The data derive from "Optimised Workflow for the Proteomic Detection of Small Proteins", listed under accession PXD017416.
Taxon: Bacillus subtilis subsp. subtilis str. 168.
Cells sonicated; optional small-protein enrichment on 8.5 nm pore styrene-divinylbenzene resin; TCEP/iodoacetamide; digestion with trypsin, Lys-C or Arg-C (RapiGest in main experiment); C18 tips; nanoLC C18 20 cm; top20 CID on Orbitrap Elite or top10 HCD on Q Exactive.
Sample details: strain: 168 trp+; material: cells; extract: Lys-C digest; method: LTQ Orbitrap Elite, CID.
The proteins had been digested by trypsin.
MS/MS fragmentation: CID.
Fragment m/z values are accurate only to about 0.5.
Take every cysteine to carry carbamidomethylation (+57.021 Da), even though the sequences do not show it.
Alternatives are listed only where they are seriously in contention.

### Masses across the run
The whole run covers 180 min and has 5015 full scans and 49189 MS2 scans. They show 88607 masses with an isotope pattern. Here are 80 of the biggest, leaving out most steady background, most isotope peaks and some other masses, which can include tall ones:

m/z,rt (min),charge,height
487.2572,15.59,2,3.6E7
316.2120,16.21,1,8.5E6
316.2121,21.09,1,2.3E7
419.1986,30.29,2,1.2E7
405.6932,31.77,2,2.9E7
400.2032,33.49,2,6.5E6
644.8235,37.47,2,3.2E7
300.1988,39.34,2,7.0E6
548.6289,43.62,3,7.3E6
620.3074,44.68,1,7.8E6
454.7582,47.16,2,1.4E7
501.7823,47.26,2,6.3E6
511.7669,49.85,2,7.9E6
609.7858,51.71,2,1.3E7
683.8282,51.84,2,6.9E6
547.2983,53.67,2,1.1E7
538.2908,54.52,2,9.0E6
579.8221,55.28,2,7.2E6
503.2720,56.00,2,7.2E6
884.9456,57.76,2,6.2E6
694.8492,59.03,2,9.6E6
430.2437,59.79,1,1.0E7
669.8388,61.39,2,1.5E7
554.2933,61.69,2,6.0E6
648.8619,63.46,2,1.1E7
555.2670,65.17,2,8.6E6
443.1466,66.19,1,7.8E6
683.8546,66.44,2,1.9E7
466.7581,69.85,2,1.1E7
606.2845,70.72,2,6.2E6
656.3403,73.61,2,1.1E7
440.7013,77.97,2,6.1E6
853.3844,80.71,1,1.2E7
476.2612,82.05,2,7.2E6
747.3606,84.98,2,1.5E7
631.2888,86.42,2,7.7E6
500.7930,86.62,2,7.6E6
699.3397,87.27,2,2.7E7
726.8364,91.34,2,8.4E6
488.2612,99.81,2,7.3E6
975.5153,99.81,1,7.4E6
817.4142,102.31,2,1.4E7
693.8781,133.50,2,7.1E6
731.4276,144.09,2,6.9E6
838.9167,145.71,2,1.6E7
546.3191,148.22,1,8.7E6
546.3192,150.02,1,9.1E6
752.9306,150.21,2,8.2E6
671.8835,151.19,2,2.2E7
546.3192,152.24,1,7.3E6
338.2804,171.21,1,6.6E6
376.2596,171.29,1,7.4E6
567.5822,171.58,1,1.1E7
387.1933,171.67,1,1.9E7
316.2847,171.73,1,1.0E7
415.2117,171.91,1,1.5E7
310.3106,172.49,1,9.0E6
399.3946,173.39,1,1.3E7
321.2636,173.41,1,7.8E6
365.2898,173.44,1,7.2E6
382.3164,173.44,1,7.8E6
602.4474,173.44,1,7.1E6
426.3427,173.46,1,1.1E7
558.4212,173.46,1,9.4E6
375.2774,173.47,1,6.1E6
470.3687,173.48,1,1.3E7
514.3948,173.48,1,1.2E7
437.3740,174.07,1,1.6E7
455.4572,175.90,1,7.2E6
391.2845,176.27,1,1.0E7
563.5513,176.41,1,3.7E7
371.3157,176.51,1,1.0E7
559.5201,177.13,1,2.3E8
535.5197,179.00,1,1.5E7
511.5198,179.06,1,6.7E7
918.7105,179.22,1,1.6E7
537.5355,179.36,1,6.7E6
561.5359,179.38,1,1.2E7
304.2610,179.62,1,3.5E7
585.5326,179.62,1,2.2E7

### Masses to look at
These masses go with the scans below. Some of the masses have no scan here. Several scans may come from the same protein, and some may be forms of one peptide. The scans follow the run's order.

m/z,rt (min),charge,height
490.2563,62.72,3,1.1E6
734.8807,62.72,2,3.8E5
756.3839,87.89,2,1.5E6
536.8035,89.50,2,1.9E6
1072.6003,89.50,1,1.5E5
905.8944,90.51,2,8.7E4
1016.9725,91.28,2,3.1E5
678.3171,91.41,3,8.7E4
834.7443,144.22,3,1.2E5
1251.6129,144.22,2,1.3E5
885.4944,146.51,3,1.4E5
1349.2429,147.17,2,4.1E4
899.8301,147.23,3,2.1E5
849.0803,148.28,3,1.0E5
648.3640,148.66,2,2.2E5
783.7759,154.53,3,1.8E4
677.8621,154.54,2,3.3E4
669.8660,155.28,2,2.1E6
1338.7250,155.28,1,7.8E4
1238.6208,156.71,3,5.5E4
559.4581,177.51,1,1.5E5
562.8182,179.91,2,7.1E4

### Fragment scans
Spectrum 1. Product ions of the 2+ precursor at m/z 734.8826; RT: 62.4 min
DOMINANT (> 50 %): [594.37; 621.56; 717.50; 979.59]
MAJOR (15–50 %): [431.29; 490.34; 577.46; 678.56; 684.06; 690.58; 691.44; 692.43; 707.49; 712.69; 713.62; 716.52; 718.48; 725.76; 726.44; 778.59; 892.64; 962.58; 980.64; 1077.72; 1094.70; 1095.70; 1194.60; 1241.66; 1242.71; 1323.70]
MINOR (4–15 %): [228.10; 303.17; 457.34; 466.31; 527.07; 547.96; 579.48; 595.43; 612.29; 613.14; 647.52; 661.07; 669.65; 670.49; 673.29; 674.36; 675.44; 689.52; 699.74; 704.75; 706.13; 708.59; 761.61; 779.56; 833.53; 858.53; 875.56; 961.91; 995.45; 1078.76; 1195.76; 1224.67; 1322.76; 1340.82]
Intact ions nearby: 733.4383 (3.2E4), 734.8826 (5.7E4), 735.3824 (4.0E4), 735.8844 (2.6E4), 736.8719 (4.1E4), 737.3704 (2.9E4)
Peak labels: 228.10 is b2; 431.29 is y3; 490.34 is b4; 547.96 is y9++; 577.46 is b5 or y4-NH3; 594.37 is y4; 595.43 is y4 M+1; 612.29 is y10-H2O++; 621.56 is y10++; 673.29 is b6-H2O; 674.36 is b6-NH3; 678.56 is y11++; 689.52 is y5-H2O; 690.58 is y5-NH3; 691.44 is b6; 707.49 is y5; 708.59 is y5 M+1; 725.76 is precursor-H2O++; 761.61 is y6-NH3; 778.59 is y6; 779.56 is y6 M+1; 858.53 is b8-NH3; 892.64 is y7; 962.58 is y8-NH3; 979.59 is y8; 980.64 is y8 M+1; 1094.70 is y9; 1095.70 is y9 M+1; 1194.60 is b10; 1195.76 is b10 M+1; 1224.67 is y10-NH3; 1241.66 is y10; 1242.71 is y10 M+1; 1322.76 is b11
Match: LNFDSNALYRQK (99%)

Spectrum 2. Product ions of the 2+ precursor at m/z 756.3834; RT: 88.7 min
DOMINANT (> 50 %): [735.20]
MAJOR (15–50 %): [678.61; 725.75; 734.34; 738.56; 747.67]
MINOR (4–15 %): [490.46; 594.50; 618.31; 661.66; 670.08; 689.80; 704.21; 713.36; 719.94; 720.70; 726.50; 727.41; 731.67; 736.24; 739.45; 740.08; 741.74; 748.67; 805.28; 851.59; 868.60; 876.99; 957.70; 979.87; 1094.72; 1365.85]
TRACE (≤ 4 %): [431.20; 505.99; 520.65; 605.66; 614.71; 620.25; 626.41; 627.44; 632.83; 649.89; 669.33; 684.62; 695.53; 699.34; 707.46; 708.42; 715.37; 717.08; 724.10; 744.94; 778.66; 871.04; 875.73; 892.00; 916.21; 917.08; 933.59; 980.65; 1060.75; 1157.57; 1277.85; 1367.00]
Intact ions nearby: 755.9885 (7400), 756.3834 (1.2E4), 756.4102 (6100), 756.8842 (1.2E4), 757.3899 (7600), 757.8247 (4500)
Compared with scan 1, the neutral mass is about 43.00 Da heavier. Shared peaks include scan 1's y4, y5, y6, y9 and y11++. Moved by the same mass: that scan's b6 to 734.34, b11 to 1365.85.
Peak labels: 594.50 is y4; 678.61 is y11++; 707.46 is y5; 734.34 is b6; 747.67 is precursor-H2O++; 778.66 is y6; 1094.72 is y9; 1365.85 is b11; 1367.00 is b11 M+1
Match: (carb)-LNFDSNALYRQK (90%)

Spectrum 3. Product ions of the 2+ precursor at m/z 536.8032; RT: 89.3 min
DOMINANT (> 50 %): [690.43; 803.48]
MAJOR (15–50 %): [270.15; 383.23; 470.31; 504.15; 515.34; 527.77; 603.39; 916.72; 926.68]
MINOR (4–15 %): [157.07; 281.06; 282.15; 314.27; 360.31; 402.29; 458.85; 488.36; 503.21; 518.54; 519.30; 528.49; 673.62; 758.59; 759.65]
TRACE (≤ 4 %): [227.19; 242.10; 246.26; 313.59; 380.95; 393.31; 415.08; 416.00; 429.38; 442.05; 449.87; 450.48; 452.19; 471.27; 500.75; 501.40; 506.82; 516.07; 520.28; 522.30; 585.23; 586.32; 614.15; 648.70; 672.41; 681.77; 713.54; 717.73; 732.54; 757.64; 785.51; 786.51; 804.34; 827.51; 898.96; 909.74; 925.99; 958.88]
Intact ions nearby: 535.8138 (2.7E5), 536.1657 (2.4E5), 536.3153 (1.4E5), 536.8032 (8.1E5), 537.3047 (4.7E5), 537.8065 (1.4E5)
Peak labels: 157.07 is b1; 246.26 is y2; 270.15 is b2; 360.31 is y3; 383.23 is b3; 393.31 is y7-H2O++; 402.29 is y7++; 449.87 is y8-H2O++; 458.85 is y8++; 470.31 is b4; 471.27 is b4 M+1; 488.36 is y4; 527.77 is precursor-H2O++; 603.39 is y5; 672.41 is y6-H2O; 690.43 is y6; 785.51 is y7-H2O; 803.48 is y7; 804.34 is y7 M+1; 827.51 is b7; 916.72 is y8; 926.68 is b8
Match: (carb)-IILSDQNVK (85%)

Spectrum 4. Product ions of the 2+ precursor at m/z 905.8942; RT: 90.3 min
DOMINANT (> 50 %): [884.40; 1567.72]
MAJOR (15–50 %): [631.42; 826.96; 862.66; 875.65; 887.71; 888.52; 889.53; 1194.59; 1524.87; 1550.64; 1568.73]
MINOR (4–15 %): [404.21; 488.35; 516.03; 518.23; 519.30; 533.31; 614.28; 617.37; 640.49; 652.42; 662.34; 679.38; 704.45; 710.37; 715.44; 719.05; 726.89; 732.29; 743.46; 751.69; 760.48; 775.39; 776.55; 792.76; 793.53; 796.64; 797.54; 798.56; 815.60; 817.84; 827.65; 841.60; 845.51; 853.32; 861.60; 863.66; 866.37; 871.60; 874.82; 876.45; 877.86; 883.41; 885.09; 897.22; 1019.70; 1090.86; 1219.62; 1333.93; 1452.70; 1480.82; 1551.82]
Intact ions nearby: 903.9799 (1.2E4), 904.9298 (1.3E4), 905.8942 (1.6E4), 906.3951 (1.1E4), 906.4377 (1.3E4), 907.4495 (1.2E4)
Peak labels: 488.35 is y4; 617.37 is y5; 631.42 is y10-H2O++; 640.49 is y10++; 715.44 is y6-NH3; 732.29 is y6; 826.96 is y13++; 845.51 is y7; 1194.59 is b9; 1452.70 is b11; 1550.64 is b12-NH3; 1551.82 is b12-NH3 M+1; 1567.72 is b12; 1568.73 is b12 M+1
Match: (carb)-DIMEYRDLDEEDPK (80%)

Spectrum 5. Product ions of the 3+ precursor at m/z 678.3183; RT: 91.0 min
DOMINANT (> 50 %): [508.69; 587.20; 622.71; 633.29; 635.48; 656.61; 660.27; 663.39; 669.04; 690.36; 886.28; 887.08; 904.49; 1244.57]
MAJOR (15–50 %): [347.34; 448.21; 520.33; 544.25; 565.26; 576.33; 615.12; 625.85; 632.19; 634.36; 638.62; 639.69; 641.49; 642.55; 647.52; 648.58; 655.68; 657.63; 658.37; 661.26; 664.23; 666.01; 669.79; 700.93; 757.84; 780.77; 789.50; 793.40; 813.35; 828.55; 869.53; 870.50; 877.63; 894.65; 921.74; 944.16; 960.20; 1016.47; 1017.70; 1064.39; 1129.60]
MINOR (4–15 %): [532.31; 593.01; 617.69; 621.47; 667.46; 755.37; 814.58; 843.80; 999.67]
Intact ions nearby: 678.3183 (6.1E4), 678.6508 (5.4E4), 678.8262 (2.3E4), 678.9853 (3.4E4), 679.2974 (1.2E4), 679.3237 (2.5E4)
Peak labels: 347.34 is y3; 448.21 is y4; 565.26 is b10++; 576.33 is y6; 587.20 is b5; 622.71 is b11++; 633.29 is y7; 634.36 is y7 M+1; 690.36 is y8; 700.93 is b13++; 755.37 is b7; 757.84 is b15++; 789.50 is y9; 793.40 is b16++; 843.80 is b17++; 869.53 is b8; 870.50 is b8 M+1; 904.49 is y10; 944.16 is b19++; 1016.47 is b9; 1129.60 is b10; 1244.57 is b11
Match: (carb)-HYGGEPANFLDVGGGATAEK (70%)

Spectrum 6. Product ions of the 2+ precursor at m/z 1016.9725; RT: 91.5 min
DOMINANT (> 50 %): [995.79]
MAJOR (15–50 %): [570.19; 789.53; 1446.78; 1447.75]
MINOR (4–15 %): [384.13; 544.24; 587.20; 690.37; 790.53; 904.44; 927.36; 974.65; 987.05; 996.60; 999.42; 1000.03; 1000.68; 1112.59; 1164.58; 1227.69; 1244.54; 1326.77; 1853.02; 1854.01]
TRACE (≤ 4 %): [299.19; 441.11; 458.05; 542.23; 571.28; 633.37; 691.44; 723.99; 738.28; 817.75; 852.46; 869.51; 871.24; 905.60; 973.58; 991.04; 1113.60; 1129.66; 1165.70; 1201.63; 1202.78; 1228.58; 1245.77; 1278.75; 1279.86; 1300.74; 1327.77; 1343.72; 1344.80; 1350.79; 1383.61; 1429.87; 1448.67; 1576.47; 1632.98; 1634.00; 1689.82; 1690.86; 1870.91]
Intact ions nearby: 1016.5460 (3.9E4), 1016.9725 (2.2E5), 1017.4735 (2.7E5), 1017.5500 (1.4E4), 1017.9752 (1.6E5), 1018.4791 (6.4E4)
Peak labels: 384.13 is b3-NH3; 570.19 is b5-NH3; 571.28 is b5-NH3 M+1; 587.20 is b5; 633.37 is y7; 690.37 is y8; 691.44 is y8 M+1; 789.53 is y9; 790.53 is y9 M+1; 852.46 is b8-NH3; 904.44 is y10; 905.60 is y10 M+1; 927.36 is y19++; 999.42 is b9-NH3; 1112.59 is b10-NH3; 1113.60 is b10-NH3 M+1; 1129.66 is b10; 1164.58 is y12; 1165.70 is y12 M+1; 1244.54 is b11; 1278.75 is y13; 1279.86 is y13 M+1; 1343.72 is b12; 1344.80 is b12 M+1; 1383.61 is b13-NH3; 1446.78 is y15; 1447.75 is y15 M+1; 1689.82 is y18; 1690.86 is y18 M+1; 1853.02 is y19; 1854.01 is y19 M+1
Match: (carb)-HYGGEPANFLDVGGGATAEK (90%)

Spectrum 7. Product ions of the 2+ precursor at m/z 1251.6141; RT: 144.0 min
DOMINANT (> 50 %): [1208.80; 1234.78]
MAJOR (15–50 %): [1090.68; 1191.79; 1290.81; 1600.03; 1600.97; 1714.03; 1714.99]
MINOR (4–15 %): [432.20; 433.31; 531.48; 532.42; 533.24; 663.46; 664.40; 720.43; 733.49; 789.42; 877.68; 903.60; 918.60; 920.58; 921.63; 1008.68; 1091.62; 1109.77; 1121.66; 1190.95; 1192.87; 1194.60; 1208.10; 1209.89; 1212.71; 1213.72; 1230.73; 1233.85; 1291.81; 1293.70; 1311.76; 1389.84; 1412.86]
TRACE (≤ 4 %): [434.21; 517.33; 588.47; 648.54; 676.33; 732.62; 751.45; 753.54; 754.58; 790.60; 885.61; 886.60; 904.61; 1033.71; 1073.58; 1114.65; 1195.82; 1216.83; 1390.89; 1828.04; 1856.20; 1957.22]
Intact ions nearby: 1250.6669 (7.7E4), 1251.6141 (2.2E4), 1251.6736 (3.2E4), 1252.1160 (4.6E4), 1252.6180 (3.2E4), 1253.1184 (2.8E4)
Peak labels: 517.33 is y5; 648.54 is y6; 676.33 is b6; 789.42 is b7; 885.61 is b8-H2O; 886.60 is b8-NH3; 903.60 is b8; 904.61 is b8 M+1; 918.60 is y9; 1033.71 is y10; 1073.58 is y11-NH3; 1090.68 is y11; 1091.62 is y11 M+1; 1191.79 is y12; 1192.87 is y12 M+1; 1212.71 is b11; 1213.72 is b11 M+1; 1290.81 is y13; 1291.81 is y13 M+1; 1293.70 is b12-H2O; 1311.76 is b12; 1389.84 is y14; 1390.89 is y14 M+1; 1412.86 is b13; 1600.03 is y16; 1600.97 is y16 M+1; 1714.03 is y17; 1714.99 is y17 M+1
Match: DCSIAEINPLVVTGDGNVMALDAK (99%)

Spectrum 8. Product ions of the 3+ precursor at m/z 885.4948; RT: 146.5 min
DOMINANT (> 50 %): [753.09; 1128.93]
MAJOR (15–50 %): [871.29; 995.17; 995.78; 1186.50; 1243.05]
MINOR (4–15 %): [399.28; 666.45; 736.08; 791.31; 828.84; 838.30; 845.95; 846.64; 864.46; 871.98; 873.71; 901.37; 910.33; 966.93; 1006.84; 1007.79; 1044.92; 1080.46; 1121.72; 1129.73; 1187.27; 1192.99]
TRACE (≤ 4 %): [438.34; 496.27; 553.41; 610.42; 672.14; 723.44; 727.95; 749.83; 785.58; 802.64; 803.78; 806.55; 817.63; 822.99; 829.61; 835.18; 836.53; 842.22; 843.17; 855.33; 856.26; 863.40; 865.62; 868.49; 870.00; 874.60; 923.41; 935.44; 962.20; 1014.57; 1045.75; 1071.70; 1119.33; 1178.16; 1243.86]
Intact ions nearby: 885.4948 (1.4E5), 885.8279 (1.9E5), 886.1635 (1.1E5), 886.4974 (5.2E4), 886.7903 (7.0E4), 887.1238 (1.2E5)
Peak labels: 399.28 is b4; 496.27 is b5; 666.45 is b7; 672.14 is y12++; 723.44 is b8; 736.08 is y13++; 753.09 is y21+++; 802.64 is y7; 828.84 is y23+++; 835.18 is b16++; 836.53 is b9; 873.71 is y8; 874.60 is y8 M+1; 910.33 is y16++; 995.17 is y18++; 1044.92 is y19++; 1128.93 is y21++; 1186.50 is y22++; 1243.05 is y23++
Match: AVIDPAVGLQGYQAREIAFAINIPK (99%)

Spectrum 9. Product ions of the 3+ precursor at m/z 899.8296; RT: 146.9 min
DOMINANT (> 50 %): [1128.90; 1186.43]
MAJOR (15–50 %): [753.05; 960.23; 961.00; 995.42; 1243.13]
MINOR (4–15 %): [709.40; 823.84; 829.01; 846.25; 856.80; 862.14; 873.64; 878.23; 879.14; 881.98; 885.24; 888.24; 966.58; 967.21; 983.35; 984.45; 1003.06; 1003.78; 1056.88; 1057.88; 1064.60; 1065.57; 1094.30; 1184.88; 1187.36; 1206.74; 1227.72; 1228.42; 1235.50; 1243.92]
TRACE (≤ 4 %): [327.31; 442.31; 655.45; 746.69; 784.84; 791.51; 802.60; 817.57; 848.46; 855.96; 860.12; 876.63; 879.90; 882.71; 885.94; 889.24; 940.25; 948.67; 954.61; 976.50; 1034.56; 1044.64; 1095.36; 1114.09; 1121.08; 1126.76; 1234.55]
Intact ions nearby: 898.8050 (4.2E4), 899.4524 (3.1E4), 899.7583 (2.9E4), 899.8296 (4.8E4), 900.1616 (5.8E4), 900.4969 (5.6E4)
Relative to scan 8, this peptide measures about 43.00 Da heavier. The peaks in common include scan 8's y8, y18++, y19++, y21++, y21+++, y22++, y23++ and y23+++. Shifted by that mass: scan 8's b4 to 442.31, b7 to 709.40.
Peak labels: 327.31 is b3; 442.31 is b4; 655.45 is y6; 709.40 is b7; 753.05 is y21+++; 802.60 is y7; 817.57 is y14++; 829.01 is y23+++; 846.25 is y15++; 862.14 is y24+++; 873.64 is y8; 948.67 is b18++; 966.58 is y17++; 995.42 is y18++; 1044.64 is y19++; 1064.60 is b11; 1128.90 is y21++; 1186.43 is y22++; 1243.13 is y23++
Match: (carb)-AVIDPAVGLQGYQAREIAFAINIPK (80%)

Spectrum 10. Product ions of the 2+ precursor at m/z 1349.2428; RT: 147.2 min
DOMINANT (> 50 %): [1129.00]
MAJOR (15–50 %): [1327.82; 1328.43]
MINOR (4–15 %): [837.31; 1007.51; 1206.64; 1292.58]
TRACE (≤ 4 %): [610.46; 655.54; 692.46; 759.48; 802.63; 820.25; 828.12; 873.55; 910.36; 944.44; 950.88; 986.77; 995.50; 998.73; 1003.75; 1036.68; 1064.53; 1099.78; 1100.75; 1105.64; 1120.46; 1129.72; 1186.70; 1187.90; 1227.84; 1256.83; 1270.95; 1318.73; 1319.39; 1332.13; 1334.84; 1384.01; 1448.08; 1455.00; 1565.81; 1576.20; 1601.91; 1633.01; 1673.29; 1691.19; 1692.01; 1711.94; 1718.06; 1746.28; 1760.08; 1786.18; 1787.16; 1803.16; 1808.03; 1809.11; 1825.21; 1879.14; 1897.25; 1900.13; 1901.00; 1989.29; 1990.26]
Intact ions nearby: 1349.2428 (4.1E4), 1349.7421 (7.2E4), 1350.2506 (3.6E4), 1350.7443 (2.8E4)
Relative to scan 8, this peptide measures about 43.01 Da heavier. Shared peaks include that scan's y7, y8, y18++ and y21++.
Peak labels: 802.63 is y7; 873.55 is y8; 986.77 is y9; 995.50 is y18++; 1007.51 is b10; 1064.53 is b11; 1129.00 is y21++; 1227.84 is b12; 1292.58 is y24++; 1327.82 is a13; 1808.03 is b17-NH3; 1809.11 is b17-NH3 M+1; 1879.14 is b18-NH3
Match: (carb)-AVIDPAVGLQGYQAREIAFAINIPK (85%)

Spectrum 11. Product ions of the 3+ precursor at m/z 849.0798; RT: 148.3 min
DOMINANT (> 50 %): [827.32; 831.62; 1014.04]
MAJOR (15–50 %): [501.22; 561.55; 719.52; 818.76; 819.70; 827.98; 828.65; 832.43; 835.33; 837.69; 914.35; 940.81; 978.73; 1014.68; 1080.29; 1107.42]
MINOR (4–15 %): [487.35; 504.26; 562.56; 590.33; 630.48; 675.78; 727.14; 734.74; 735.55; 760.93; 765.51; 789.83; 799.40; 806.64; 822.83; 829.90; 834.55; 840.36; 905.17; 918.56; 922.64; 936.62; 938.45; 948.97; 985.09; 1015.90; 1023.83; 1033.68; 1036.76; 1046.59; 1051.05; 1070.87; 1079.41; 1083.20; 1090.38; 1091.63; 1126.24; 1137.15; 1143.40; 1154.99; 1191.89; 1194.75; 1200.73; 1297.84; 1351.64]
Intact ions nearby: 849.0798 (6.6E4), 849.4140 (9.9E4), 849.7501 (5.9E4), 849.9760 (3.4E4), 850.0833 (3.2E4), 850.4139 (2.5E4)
Peak labels: 590.33 is b5; 630.48 is y6-H2O; 719.52 is b6; 914.35 is y18++; 918.56 is y9 or a8; 978.73 is y19++; 1014.04 is y20++; 1033.68 is y10; 1070.87 is y21++; 1107.42 is b21++
Match: (carb)-DCSIAEINPLVVTGDGNVMALDAK (40%)

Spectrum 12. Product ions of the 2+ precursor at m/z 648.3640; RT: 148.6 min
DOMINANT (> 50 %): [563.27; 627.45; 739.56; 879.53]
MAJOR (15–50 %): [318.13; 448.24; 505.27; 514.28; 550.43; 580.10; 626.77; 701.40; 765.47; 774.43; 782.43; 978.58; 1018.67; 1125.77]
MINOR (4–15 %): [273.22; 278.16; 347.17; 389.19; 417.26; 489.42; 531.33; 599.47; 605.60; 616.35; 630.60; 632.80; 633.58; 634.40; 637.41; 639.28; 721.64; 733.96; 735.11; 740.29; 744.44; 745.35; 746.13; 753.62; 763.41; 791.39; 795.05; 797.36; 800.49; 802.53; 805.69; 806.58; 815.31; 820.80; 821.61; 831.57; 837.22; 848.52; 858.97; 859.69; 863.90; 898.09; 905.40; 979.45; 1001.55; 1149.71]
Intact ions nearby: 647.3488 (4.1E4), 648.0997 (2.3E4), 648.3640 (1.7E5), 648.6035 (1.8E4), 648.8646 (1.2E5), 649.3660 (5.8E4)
Peak labels: 278.16 is y2; 318.13 is b3; 389.19 is a4; 417.26 is b4; 448.24 is y4; 505.27 is y5; 514.28 is b5-NH3; 531.33 is b5; 563.27 is y10++; 627.45 is b6-NH3; 634.40 is y6-H2O; 639.28 is precursor-H2O++; 763.41 is a7; 765.47 is y7; 774.43 is b7-NH3; 791.39 is b7; 831.57 is b8-NH3; 848.52 is b8; 879.53 is y8; 905.40 is b9; 978.58 is y9; 979.45 is y9 M+1; 1001.55 is b10-NH3; 1018.67 is b10; 1125.77 is y10; 1149.71 is b11
Match: GIFVNIFGGIMK (99%)

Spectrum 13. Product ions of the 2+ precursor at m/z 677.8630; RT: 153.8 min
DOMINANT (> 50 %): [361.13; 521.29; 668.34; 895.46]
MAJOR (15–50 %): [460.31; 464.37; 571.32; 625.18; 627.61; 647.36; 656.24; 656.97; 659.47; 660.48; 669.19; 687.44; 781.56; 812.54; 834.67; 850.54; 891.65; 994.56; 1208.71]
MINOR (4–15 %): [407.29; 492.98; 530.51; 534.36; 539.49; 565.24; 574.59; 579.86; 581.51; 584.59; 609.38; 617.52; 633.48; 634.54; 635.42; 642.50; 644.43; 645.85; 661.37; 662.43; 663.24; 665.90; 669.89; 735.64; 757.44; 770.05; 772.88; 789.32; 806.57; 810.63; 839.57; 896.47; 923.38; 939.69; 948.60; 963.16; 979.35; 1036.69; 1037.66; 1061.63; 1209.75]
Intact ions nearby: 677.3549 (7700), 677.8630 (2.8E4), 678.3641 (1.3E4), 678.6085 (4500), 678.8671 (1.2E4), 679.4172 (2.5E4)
Peak labels: 361.13 is b3; 407.29 is y3; 460.31 is b4; 464.37 is y4; 521.29 is y5; 571.32 is y10++; 574.59 is b5; 668.34 is y6; 687.44 is b6; 781.56 is y7; 834.67 is b7; 891.65 is b8; 895.46 is y8; 896.47 is y8 M+1; 948.60 is b9; 994.56 is y9; 1061.63 is b10; 1208.71 is b11; 1209.75 is b11 M+1
Match: (carb)-GIFVNIFGGIM(ox)K (90%)

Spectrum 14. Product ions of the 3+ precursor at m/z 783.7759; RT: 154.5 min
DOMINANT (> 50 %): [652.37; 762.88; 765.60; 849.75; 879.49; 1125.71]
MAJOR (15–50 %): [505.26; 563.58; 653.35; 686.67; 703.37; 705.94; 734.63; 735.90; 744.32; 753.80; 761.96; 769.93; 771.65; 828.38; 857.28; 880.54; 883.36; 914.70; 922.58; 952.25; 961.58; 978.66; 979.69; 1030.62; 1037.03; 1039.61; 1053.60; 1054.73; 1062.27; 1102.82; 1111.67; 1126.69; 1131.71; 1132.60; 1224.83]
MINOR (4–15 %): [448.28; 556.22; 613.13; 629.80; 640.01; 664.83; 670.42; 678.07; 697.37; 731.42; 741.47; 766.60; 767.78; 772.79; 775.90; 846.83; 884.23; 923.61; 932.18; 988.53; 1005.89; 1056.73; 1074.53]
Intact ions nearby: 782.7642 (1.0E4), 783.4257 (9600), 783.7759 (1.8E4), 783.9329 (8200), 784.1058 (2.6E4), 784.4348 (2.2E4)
Against scan 12, the neutral mass is about 1053.59 Da heavier. Recurring here: that scan's y4, y5, y7, y8, y9, y10 and y10++.
Peak labels: 448.28 is y4; 505.26 is y5; 563.58 is y10++; 613.13 is b11++; 652.37 is y6; 653.35 is y6 M+1; 670.42 is b6; 686.67 is b12++; 735.90 is b13++; 765.60 is y7; 766.60 is y7 M+1; 849.75 is b15++; 879.49 is y8; 880.54 is y8 M+1; 883.36 is b8; 884.23 is b8 M+1; 978.66 is y9; 979.69 is y9 M+1; 1005.89 is y18++; 1037.03 is b19++; 1054.73 is b9; 1062.27 is y19++; 1111.67 is b10; 1125.71 is y10; 1126.69 is y10 M+1; 1224.83 is b11
Match: IILSDQNVK(carb)GIFVNIFGGIMK (85%)

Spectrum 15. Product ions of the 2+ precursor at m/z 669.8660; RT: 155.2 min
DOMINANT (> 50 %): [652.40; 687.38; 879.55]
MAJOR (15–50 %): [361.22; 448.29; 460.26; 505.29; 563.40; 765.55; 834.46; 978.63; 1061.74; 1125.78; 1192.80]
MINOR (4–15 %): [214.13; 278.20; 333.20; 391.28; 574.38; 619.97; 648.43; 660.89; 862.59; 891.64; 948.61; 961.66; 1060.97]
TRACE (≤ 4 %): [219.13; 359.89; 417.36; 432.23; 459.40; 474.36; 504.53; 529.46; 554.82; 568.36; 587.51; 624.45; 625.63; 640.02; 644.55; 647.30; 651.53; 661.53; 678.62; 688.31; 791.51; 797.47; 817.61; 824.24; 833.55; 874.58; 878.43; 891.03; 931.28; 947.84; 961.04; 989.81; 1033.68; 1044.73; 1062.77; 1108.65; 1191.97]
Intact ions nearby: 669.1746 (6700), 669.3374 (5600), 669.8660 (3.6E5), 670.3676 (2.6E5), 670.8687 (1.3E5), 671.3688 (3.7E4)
Compared with scan 13, this peptide measures about 15.99 Da lighter. The peaks in common include that scan's b3, b4, b5, b6, b7, b8, b9 and b10. Shifted by that mass: that scan's b11 to 1192.80, y3 to 391.28, y4 to 448.29, y5 to 505.29, y6 to 652.40.
Peak labels: 214.13 is b2; 278.20 is y2; 333.20 is a3; 361.22 is b3; 391.28 is y3; 448.29 is y4; 460.26 is b4; 505.29 is y5; 563.40 is y10++; 574.38 is b5; 619.97 is y11++; 652.40 is y6; 660.89 is precursor-H2O++; 687.38 is b6; 688.31 is b6 M+1; 765.55 is y7; 817.61 is b7-NH3; 834.46 is b7; 862.59 is y8-NH3; 879.55 is y8; 891.64 is b8; 948.61 is b9; 961.66 is y9-NH3; 978.63 is y9; 1061.74 is b10; 1062.77 is b10 M+1; 1108.65 is y10-NH3; 1125.78 is y10; 1192.80 is b11
Match: (carb)-GIFVNIFGGIMK (90%)

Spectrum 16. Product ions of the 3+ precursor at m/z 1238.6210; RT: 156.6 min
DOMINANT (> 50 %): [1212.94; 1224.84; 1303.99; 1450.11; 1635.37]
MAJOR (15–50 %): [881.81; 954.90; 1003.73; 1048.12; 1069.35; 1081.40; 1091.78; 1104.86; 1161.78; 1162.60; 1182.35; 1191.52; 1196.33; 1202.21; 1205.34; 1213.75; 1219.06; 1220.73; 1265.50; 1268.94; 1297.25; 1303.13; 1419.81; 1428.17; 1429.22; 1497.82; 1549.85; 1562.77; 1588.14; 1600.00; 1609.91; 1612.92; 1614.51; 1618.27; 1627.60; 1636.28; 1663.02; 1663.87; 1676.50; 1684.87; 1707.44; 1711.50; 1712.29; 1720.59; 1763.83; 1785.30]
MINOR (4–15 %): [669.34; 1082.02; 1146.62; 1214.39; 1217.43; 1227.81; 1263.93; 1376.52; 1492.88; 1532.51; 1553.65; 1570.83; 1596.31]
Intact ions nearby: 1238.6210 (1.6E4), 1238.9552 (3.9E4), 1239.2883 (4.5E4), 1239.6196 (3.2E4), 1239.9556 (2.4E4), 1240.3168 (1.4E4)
Peak labels: none
Match: no reliable match

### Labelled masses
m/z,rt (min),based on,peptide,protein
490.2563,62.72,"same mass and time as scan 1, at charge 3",LNFDSNALYRQK,sucC
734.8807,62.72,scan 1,LNFDSNALYRQK,sucC
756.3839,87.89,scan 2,(carb)-LNFDSNALYRQK,sucC
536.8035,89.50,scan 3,(carb)-IILSDQNVK,sucC
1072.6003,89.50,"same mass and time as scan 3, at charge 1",(carb)-IILSDQNVK,sucC
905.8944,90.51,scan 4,(carb)-DIMEYRDLDEEDPK (uncertain),"sucC, if the peptide is right"
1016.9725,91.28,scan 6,(carb)-HYGGEPANFLDVGGGATAEK,sucC
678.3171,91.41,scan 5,(carb)-HYGGEPANFLDVGGGATAEK (uncertain),"sucC, if the peptide is right"
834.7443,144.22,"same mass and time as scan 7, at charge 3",DCSIAEINPLVVTGDGNVMALDAK,sucC
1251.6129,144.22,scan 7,DCSIAEINPLVVTGDGNVMALDAK,sucC
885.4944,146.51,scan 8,AVIDPAVGLQGYQAREIAFAINIPK,sucC
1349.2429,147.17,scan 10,(carb)-AVIDPAVGLQGYQAREIAFAINIPK,sucC
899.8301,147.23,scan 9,(carb)-AVIDPAVGLQGYQAREIAFAINIPK (uncertain),"sucC, if the peptide is right"
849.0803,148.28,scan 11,(carb)-DCSIAEINPLVVTGDGNVMALDAK (only a guess),"sucC, if the peptide is right"
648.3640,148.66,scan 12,GIFVNIFGGIMK,sucC
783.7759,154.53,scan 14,IILSDQNVK(carb)GIFVNIFGGIMK,sucC
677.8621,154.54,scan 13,(carb)-GIFVNIFGGIM(ox)K,sucC
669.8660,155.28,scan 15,(carb)-GIFVNIFGGIMK,sucC
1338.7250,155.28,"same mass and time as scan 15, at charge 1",(carb)-GIFVNIFGGIMK,sucC
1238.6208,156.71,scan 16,no label,-
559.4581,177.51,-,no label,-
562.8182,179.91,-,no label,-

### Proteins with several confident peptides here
- Scans 1, 2, 3, 6, 7, 8, 10, 12, 13, 14 and 15: 7 peptides of Succinate--CoA ligase [ADP-forming] subunit beta (sucC, P80886). These scans cover residues 147-171, 192-227, 278-297 and 304-324 of its 385 residues. Scans 4, 5, 9 and 11 may belong here too.